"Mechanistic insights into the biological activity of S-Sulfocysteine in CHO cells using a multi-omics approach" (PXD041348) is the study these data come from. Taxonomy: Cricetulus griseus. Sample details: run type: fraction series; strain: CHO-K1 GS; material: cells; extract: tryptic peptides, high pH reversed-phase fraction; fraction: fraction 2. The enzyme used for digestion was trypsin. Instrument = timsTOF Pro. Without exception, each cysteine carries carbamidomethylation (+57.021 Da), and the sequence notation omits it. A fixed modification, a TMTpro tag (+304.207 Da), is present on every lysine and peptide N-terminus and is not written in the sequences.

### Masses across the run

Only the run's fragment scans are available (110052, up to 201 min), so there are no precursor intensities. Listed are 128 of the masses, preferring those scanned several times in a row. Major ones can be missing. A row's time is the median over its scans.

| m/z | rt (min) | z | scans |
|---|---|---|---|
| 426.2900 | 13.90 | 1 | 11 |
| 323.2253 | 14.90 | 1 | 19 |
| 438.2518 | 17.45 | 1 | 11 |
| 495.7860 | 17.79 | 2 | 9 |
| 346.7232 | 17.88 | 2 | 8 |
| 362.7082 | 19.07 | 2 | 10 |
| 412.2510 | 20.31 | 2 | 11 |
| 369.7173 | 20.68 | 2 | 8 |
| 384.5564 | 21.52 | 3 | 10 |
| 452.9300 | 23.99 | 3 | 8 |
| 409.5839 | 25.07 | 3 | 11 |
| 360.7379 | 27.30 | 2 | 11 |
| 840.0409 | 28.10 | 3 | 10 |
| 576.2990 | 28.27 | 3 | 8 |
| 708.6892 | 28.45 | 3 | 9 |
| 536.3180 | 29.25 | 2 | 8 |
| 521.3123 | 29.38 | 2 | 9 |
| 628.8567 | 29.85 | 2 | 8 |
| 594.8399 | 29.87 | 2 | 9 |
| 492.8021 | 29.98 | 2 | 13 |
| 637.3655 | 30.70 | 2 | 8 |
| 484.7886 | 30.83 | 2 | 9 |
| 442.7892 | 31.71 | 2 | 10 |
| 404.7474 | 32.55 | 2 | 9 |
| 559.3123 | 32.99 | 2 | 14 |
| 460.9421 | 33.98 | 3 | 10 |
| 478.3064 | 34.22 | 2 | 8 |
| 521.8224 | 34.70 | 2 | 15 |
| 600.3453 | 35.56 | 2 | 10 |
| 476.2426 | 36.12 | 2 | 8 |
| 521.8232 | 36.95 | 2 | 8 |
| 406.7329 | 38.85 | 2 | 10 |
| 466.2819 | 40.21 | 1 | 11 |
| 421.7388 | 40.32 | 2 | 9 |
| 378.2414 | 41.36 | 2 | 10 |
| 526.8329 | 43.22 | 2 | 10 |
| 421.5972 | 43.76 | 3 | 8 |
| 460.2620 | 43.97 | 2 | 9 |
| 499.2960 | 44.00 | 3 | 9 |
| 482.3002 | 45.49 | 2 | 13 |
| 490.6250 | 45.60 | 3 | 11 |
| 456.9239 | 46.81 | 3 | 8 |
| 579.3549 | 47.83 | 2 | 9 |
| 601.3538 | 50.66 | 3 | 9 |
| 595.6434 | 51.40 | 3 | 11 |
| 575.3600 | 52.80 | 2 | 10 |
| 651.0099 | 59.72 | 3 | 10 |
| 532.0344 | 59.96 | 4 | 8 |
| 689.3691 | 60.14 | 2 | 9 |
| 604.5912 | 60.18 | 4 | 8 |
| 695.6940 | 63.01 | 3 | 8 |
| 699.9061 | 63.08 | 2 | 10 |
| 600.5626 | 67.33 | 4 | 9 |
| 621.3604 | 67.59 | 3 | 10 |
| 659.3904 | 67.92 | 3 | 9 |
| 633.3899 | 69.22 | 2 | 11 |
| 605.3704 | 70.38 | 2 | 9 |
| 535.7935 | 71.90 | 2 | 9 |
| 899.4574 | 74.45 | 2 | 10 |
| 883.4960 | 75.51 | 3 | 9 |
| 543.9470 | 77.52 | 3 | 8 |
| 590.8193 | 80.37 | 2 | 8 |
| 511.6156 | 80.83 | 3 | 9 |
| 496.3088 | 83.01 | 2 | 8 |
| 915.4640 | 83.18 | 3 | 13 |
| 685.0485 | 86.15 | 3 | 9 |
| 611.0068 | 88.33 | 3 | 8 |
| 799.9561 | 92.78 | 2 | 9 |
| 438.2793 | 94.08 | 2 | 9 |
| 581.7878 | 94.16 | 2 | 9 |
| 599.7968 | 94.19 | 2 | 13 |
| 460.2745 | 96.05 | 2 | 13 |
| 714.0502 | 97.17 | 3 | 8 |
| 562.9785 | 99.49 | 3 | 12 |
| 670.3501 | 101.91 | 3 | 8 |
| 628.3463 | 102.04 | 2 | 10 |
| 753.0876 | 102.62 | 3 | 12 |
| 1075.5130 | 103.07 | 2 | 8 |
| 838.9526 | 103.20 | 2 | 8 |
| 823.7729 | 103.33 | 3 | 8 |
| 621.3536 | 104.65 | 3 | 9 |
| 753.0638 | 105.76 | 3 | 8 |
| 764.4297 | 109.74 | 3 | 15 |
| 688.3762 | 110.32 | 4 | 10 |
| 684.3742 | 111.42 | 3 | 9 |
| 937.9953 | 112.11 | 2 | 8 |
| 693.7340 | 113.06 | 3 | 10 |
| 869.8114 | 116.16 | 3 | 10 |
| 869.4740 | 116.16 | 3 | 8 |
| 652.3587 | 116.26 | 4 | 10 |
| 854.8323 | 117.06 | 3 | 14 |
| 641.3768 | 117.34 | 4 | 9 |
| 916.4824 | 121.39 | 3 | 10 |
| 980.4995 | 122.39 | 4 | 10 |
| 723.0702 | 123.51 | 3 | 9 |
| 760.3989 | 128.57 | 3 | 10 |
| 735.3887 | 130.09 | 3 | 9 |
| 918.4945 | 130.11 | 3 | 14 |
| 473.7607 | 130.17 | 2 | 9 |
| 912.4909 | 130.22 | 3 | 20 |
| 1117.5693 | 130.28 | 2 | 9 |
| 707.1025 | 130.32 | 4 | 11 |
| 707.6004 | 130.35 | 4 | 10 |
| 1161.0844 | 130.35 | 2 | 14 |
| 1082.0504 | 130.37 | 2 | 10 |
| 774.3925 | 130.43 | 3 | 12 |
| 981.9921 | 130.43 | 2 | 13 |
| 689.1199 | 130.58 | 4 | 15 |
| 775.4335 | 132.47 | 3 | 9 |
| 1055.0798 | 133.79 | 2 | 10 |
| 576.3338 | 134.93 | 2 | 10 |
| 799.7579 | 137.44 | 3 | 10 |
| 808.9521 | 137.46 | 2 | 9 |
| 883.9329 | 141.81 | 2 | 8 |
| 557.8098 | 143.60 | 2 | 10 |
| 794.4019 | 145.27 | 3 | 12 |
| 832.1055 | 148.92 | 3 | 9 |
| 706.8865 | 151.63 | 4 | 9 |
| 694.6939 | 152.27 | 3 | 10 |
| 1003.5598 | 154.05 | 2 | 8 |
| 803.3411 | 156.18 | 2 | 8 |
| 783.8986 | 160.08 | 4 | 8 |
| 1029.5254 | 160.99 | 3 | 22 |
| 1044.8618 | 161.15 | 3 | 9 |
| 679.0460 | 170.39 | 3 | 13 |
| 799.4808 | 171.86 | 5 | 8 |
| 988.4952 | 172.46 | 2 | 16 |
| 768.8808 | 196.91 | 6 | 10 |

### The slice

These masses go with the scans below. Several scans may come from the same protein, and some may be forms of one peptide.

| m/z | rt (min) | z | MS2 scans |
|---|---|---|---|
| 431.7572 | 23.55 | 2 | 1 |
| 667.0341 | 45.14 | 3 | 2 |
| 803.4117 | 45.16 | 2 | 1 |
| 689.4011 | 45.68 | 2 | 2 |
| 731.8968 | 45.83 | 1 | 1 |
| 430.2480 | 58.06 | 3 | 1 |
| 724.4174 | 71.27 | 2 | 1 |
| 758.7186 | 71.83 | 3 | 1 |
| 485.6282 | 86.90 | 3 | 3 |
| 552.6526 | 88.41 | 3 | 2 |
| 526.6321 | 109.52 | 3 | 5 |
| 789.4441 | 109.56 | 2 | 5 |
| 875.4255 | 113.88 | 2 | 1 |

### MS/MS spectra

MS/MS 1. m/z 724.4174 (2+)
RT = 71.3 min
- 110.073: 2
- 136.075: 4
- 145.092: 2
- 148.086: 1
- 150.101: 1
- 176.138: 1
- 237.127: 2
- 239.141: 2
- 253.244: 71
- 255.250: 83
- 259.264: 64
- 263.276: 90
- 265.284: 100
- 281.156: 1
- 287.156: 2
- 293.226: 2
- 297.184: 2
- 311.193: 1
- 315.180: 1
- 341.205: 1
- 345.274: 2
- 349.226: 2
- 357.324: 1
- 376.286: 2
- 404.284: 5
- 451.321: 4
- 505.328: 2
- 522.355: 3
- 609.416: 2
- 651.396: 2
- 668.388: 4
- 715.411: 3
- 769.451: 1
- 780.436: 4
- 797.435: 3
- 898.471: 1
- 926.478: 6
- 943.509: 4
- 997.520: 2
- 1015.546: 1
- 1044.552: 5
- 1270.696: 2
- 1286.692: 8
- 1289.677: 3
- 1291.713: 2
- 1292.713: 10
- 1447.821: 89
Match: VTYEEAK (high)
From: Ras-related protein Rab-14 (Rab14, G3HX83)
Peak labels: 136.075: immonium Y | 376.286: a1 | 404.284: b1 | 451.321: y1 | 505.328: b2 | 522.355: y2 | 651.396: y3 | 668.388: b3 | 715.411: precursor-18^2 | 780.436: y4 | 797.435: b4 | 926.478: b5 | 943.509: y5 | 997.520: b6 | 1044.552: y6 | 1447.821: precursor

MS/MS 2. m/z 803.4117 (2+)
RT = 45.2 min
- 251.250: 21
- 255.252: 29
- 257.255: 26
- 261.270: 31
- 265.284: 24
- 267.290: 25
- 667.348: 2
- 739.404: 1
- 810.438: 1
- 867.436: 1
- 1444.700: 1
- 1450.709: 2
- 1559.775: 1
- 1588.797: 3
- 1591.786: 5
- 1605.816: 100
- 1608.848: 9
Match: ETCTACQK (high)
From: LIM domain containing 2 (Limd2, A0A8C2N307)
Peak labels: 667.348: a3 | 739.404: y3 | 810.438: y4 | 867.436: b5 | 1605.816: precursor

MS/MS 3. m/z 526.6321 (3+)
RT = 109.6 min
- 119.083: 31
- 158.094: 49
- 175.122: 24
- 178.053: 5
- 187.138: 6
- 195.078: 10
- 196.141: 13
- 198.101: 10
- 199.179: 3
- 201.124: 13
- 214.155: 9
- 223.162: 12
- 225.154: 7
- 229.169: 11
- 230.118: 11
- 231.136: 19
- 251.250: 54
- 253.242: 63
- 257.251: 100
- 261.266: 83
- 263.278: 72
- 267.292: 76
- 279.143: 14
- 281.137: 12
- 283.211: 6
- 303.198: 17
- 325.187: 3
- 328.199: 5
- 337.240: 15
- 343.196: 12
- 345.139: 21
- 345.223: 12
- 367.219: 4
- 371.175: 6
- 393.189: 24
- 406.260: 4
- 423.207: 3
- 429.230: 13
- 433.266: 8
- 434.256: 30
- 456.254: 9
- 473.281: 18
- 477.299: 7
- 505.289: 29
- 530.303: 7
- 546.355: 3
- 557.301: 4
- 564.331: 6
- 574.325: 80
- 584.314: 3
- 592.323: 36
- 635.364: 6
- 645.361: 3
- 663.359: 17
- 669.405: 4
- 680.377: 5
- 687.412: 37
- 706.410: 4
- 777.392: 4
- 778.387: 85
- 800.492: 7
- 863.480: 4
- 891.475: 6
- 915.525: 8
Match: EASADLLTQIGR (very high)
From: Transmembrane protein 109 (Tmem109, G3IE05)
Peak labels: 158.094: y1-17 | 325.187: LTQ-18 internal | 328.199: y3-17 | 343.196: LTQ internal | 345.139: ASAD internal | 345.223: y3 | 406.260: a1 | 434.256: b1 | 456.254: y4-17 | 473.281: y4 | 477.299: a2 | 505.289: b2 | 557.301: y5-17 | 564.331: a3 | 574.325: y5 | 592.323: b3 | 635.364: a4 | 663.359: b4 | 669.405: y6-18 | 687.412: y6 | 778.387: b5 | 800.492: y7 | 863.480: a6 | 891.475: b6 | 915.525: y8

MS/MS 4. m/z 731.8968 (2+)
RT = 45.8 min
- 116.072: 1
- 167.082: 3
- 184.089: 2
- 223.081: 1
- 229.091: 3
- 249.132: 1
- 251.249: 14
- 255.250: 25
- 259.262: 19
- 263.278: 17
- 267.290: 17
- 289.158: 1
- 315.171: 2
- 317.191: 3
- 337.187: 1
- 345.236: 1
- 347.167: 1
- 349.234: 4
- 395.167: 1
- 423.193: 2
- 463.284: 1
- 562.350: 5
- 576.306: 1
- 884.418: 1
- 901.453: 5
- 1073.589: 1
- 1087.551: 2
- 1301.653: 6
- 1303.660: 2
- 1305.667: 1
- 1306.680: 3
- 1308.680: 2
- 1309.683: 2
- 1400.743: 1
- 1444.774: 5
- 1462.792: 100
Match: ASVPNNSVSQR (high)
From: Villin-like (Vill, A0A8C2QML3)
Peak labels: 463.284: b2 | 562.350: b3 | 576.306: y5 | 884.418: y8-17 | 901.453: y8 | 1073.589: b8 | 1087.551: y10 | 1462.792: precursor

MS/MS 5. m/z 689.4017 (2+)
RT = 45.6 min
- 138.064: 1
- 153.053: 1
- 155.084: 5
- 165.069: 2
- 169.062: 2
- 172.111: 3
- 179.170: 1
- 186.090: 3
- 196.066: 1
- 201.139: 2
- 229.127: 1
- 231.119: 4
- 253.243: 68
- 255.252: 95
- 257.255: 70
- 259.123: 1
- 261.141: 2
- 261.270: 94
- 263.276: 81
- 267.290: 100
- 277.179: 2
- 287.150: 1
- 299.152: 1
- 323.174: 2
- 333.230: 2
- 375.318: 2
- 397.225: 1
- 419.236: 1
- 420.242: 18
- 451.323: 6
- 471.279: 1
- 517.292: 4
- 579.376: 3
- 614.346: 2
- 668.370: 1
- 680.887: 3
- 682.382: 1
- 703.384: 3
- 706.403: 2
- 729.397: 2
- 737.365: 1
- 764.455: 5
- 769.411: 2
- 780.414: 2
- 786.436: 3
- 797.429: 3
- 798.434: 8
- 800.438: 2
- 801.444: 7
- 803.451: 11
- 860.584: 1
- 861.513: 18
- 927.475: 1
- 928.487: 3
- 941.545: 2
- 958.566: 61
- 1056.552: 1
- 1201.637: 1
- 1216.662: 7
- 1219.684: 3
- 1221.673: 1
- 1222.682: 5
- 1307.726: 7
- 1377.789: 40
Match: DPPGQQK (high)
From: Transmembrane protein 109 (Tmem109, G3IE05)
Peak labels: 420.242: b1 | 451.323: y1 | 471.279: y6-17^2 | 517.292: b2 | 579.376: y2 | 614.346: b3 | 680.887: precursor-17^2 | 764.455: y4 | 861.513: y5 | 927.475: b6 | 941.545: y6-17 | 958.566: y6 | 1377.789: precursor

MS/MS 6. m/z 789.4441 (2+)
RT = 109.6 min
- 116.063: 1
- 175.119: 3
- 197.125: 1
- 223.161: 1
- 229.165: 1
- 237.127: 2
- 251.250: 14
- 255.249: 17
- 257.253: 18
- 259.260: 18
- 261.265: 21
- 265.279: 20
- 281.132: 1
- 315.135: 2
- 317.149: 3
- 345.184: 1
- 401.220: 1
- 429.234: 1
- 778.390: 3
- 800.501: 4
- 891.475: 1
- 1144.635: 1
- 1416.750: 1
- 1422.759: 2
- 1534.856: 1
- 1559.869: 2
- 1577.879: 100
The same neutral mass as scan 3, in a different charge state and at about the same time. Shared peaks include that scan's b5, b6 and y7.
Match: EASADLLTQIGR (high)
From: Transmembrane protein 109 (Tmem109, G3IE05)
Peak labels: 175.119: y1 | 778.390: b5 | 800.501: y7 | 891.475: b6 | 1144.635: y11 | 1577.879: precursor

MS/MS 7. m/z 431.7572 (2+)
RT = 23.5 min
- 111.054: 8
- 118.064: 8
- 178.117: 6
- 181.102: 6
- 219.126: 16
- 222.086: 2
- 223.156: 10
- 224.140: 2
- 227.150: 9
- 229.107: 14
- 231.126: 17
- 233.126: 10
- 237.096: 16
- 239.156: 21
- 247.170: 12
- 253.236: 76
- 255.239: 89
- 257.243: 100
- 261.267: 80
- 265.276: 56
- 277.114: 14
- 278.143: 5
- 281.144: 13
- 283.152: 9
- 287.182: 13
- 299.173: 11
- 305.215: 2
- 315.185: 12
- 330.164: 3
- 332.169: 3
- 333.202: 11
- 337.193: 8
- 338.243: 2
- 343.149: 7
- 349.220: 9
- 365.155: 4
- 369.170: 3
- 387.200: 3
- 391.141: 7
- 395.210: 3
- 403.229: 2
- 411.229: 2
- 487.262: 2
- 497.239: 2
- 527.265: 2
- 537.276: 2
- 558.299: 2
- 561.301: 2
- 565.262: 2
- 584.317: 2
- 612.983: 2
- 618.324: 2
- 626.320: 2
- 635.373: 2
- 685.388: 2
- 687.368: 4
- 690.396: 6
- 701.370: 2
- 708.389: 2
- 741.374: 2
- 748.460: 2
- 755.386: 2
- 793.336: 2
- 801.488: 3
Match: not identified

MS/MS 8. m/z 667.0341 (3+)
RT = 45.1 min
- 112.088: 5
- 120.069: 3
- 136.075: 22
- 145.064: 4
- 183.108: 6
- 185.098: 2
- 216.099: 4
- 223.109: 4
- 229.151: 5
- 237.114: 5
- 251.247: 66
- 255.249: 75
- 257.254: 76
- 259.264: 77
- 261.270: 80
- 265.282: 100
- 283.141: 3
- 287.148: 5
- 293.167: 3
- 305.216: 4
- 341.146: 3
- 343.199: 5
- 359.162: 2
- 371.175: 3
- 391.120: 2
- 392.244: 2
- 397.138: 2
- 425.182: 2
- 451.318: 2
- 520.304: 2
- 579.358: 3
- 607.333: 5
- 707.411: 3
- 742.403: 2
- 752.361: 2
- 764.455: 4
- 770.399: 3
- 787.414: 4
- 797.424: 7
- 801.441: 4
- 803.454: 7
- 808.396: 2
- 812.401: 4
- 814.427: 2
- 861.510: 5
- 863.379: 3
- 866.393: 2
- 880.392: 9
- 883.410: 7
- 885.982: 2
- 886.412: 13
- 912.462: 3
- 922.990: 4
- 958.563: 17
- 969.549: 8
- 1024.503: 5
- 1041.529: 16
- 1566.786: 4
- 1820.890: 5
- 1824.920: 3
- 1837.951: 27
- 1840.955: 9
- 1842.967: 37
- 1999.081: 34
Relative to scan 5, this peptide measures about 621.29 Da heavier. The peaks in common include that scan's y1, y4, y5 and y6. Shifted by that mass: scan 5's b1 to 1041.529 (b6 here).
Match: SQSYRDPPGQQK (high)
From: Transmembrane protein 109 (Tmem109, G3IE05)
Peak labels: 112.088: immonium R-17 | 136.075: immonium Y | 305.216: cleaved tag | 392.244: b1 | 451.318: y1 | 520.304: b2 | 607.333: b3 | 742.403: a4 | 764.455: y4 | 770.399: b4 | 861.510: y5 | 958.563: y6 | 1024.503: b6-17 | 1041.529: b6 | 1999.081: precursor

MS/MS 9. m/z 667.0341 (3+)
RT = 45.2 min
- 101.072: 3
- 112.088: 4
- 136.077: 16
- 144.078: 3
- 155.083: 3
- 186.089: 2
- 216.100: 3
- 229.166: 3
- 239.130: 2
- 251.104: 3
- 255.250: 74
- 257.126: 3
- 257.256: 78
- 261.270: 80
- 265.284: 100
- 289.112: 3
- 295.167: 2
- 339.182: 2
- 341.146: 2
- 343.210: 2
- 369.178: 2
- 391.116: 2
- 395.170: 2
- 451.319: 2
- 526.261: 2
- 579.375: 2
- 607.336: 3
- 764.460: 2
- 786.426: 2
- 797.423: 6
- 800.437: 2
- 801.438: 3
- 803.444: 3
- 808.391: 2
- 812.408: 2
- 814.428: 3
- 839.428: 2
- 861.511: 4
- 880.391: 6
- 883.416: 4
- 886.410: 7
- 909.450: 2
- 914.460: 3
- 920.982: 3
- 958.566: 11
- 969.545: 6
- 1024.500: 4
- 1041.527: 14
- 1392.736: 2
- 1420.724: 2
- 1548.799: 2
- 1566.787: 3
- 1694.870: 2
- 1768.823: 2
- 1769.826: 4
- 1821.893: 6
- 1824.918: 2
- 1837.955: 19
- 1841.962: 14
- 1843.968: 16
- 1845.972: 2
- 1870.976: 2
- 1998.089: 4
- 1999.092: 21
The same precursor as scan 8 and at about the same time. The peaks in common include scan 8's b3, b6, y1, y4, y5 and y6.
Match: SQSYRDPPGQQK (moderate)
From: Transmembrane protein 109 (Tmem109, G3IE05), if the peptide is right
Peak labels: 101.072: immonium Q | 112.088: immonium R-17 | 136.077: immonium Y | 451.319: y1 | 579.375: y2 | 607.336: b3 | 764.460: y4 | 861.511: y5 | 958.566: y6 | 1024.500: b6-17 | 1041.527: b6 | 1392.736: y9 | 1420.724: b10 | 1548.799: b11 | 1999.092: precursor

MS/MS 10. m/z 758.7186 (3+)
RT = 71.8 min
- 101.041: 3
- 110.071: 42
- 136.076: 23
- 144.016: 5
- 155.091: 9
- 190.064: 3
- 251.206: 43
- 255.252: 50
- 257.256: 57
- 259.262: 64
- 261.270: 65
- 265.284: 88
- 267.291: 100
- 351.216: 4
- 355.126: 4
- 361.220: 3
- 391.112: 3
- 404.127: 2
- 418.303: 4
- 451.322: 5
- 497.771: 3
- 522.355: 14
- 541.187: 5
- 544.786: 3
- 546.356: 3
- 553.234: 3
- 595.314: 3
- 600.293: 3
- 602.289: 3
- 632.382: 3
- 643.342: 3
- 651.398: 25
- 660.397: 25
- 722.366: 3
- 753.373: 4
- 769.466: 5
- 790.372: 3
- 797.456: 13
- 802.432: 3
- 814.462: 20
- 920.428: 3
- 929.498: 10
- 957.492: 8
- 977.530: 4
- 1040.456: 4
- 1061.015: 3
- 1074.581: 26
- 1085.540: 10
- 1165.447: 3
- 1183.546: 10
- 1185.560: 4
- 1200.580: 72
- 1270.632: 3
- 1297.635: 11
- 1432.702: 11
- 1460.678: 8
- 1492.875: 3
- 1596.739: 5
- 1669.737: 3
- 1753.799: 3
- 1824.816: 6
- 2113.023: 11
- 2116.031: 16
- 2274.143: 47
Match: IQNHCQDPYYEAK (very high)
From: Complement C1r subcomponent-like protein (C1rl, A0A8C2LE47)
Peak labels: 110.071: immonium H | 136.076: immonium Y | 418.303: b1 | 451.322: y1 | 522.355: y2 | 546.356: b2 | 595.314: y7^2 | 651.398: y3 | 660.397: b3 | 769.466: a4 | 797.456: b4 | 814.462: y4 | 920.428: y12-17^2 | 929.498: a5 | 957.492: b5 | 977.530: y5 | 1074.581: y6 | 1085.540: b6 | 1183.546: b7-17 | 1200.580: b7 | 1297.635: b8 | 1432.702: a9 | 1460.678: b9 | 1596.739: y10-18 | 2274.143: precursor

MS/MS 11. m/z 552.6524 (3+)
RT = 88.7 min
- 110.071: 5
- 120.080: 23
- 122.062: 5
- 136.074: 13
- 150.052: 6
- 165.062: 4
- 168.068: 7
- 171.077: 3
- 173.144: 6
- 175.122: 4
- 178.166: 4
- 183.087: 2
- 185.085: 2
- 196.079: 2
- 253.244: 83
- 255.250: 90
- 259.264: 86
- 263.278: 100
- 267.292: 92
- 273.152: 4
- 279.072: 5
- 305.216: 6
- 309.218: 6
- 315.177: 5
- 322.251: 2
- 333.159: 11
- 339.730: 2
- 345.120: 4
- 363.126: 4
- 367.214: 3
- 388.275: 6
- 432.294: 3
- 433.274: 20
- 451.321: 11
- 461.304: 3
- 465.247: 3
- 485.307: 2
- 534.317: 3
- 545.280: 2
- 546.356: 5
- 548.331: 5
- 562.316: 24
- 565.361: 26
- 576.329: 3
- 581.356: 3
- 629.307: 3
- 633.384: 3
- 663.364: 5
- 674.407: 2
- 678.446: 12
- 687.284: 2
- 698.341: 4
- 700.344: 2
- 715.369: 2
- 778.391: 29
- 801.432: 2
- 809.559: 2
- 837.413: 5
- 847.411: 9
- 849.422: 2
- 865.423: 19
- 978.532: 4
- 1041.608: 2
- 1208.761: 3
Match: QETDSLLNK (very high)
From: Spermine synthase (Sms, A0A8C2LC58)
Peak labels: 305.216: cleaved tag | 339.730: y3^2 | 433.274: b1 | 451.321: y1 | 534.317: a2 | 548.331: y2-17 | 562.316: b2 | 565.361: y2 | 663.364: b3 | 678.446: y3 | 778.391: b4 | 847.411: b5-18 | 865.423: b5

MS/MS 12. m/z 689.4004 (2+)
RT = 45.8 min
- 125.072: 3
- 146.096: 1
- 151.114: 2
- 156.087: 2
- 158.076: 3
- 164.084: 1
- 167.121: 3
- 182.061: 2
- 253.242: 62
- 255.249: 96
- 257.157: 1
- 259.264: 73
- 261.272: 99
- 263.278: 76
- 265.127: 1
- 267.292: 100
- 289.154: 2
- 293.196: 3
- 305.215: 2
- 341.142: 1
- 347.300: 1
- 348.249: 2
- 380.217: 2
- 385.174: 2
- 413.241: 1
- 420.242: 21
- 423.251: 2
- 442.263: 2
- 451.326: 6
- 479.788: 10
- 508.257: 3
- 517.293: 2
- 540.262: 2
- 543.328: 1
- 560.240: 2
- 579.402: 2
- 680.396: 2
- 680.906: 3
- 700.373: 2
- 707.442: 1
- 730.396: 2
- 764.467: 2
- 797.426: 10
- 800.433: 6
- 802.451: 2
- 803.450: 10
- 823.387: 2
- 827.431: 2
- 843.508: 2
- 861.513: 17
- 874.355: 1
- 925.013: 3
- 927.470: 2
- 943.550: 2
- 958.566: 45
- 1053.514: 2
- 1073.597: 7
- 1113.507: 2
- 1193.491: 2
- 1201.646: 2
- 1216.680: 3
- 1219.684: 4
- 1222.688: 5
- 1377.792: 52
Same precursor as scan 5 and at about the same time. The peaks in common include that scan's b1, b2, b6, y1, y4, y5 and y6.
Match: DPPGQQK (high)
From: Transmembrane protein 109 (Tmem109, G3IE05)
Peak labels: 305.215: cleaved tag | 420.242: b1 | 451.326: y1 | 479.788: y6^2 | 517.293: b2 | 680.396: precursor-18^2 | 707.442: y3 | 764.467: y4 | 861.513: y5 | 927.470: b6 | 958.566: y6 | 1377.792: precursor

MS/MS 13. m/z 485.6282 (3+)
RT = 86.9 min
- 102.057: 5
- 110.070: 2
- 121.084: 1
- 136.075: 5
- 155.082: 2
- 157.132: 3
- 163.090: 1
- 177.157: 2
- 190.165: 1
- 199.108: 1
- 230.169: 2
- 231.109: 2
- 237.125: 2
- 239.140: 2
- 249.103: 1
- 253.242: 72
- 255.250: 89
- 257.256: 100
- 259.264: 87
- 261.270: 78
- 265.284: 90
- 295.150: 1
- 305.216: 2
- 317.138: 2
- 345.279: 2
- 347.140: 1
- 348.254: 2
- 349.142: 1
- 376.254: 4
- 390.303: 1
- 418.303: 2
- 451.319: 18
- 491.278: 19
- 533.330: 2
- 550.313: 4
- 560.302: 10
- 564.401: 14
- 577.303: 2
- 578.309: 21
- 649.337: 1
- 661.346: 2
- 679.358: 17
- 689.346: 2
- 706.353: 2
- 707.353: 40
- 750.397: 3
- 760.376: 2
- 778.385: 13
Match: ADSEAILK (high)
From: Spermine synthase (Sms, A0A8C2LC58)
Peak labels: 305.216: cleaved tag | 348.254: a1 | 376.254: b1 | 451.319: y1 | 491.278: b2 | 550.313: a3 | 560.302: b3-18 | 564.401: y2 | 578.309: b3 | 679.358: a4 | 689.346: b4-18 | 707.353: b4 | 750.397: a5 | 760.376: b5-18 | 778.385: b5

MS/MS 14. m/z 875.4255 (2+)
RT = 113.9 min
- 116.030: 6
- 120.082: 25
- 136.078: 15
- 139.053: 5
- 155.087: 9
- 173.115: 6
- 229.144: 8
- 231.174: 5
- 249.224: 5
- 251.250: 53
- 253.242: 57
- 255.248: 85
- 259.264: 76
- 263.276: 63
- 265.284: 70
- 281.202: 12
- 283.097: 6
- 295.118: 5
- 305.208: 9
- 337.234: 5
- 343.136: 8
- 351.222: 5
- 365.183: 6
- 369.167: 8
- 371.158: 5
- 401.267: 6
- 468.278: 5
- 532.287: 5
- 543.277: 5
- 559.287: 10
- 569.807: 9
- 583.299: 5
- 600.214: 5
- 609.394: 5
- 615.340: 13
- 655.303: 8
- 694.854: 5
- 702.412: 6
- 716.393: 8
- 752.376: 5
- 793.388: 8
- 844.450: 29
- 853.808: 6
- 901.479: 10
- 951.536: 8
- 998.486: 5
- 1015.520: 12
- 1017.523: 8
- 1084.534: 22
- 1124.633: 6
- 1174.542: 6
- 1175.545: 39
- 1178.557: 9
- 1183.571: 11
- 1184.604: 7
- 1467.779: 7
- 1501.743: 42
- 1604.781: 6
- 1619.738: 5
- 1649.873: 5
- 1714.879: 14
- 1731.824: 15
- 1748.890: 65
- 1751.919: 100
Match: YFTQGNCVNLTE (very high)
From: Spermine synthase (Sms, A0A8C2LC58)
Peak labels: 120.082: immonium F | 136.078: immonium Y | 468.278: b1 | 615.340: b2 | 716.393: b3 | 844.450: b4 | 901.479: b5 | 998.486: b6-17 | 1015.520: b6 | 1175.545: b7 | 1501.743: b10

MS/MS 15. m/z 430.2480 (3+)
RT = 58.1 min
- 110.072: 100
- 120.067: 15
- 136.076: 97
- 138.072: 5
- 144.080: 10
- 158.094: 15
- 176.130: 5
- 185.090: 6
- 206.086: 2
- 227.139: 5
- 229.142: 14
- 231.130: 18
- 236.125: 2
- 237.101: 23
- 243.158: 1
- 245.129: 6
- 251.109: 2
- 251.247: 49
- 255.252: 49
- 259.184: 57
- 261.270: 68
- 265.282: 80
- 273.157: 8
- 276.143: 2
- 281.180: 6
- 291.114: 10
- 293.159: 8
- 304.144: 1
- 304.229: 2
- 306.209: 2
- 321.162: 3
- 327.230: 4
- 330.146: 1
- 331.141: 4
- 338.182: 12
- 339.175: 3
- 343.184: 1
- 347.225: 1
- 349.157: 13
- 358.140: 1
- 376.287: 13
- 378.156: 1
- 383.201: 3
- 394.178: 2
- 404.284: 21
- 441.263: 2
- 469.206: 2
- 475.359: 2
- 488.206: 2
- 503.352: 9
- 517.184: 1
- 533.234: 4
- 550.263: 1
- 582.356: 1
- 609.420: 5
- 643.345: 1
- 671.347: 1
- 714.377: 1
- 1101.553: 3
Match: VVVHPDYR (high)
From: Complement C1r subcomponent-like protein (C1rl, A0A8C2LE47)
Peak labels: 110.072: immonium H | 136.076: immonium Y | 158.094: y1-17 | 321.162: y2-17 | 338.182: y2 | 376.287: a1 | 404.284: b1 | 475.359: a2 | 503.352: b2 | 533.234: y4-17 | 550.263: y4

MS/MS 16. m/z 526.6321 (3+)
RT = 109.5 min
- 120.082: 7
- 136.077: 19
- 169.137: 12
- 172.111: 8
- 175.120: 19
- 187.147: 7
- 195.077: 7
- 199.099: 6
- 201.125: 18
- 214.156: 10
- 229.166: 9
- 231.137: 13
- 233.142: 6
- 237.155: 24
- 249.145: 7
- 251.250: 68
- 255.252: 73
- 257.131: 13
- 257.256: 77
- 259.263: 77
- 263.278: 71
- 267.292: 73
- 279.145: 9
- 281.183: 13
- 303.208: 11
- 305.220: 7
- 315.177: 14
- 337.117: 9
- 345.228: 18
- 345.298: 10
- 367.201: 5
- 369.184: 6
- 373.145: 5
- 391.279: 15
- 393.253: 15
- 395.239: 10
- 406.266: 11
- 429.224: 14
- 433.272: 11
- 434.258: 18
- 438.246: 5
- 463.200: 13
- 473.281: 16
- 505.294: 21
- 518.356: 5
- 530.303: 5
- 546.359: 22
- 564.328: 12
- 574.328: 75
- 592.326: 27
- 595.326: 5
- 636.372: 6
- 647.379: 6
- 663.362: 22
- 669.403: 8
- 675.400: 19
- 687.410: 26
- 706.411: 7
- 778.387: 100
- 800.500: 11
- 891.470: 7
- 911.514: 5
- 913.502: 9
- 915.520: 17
Same precursor as scan 3 and at about the same time. The peaks in common include scan 3's b5, b6, y3, y4, y5, y6, y7 and y8.
Match: EASADLLTQIGR (very high)
From: Transmembrane protein 109 (Tmem109, G3IE05)
Peak labels: 175.120: y1 | 345.228: y3 | 406.266: a1 | 434.258: b1 | 473.281: y4 | 505.294: b2 | 564.328: a3 | 574.328: y5 | 592.326: b3 | 663.362: b4 | 669.403: y6-18 | 687.410: y6 | 778.387: b5 | 800.500: y7 | 891.470: b6 | 915.520: y8

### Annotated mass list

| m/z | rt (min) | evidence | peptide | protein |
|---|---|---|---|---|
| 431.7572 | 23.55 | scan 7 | not assigned | - |
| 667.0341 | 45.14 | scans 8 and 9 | SQSYRDPPGQQK | Tmem109 |
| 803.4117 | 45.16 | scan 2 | ETCTACQK | Limd2 |
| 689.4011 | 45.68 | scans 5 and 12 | DPPGQQK | Tmem109 |
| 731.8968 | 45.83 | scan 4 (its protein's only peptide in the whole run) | ASVPNNSVSQR | Vill (rests on one peptide) |
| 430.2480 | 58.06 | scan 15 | VVVHPDYR | C1rl |
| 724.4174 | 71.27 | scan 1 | VTYEEAK | Rab14 |
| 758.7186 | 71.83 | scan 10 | IQNHCQDPYYEAK | C1rl |
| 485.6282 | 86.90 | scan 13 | ADSEAILK | Sms |
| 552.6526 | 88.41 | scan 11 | QETDSLLNK | Sms |
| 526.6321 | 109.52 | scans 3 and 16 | EASADLLTQIGR | Tmem109 |
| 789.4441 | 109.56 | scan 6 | EASADLLTQIGR | Tmem109 |
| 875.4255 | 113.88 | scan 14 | YFTQGNCVNLTE | Sms |

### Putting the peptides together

- Scans 3, 5, 6, 8, 12 and 16: 3 peptides of Transmembrane protein 109 (Tmem109, G3IE05). These scans cover residues 34-45 and 47-58 of its 242 residues. Scan 9 may belong here too.
- Scans 10 and 15: 2 peptides of Complement C1r subcomponent-like protein (C1rl, A0A8C2LE47). These scans cover residues 190-202 and 321-328 of its 486 residues.
- Scans 11, 13 and 14: 3 peptides of Spermine synthase (Sms, A0A8C2LC58). These scans cover residues 17-24, 84-92 and 312-323 of its 366 residues.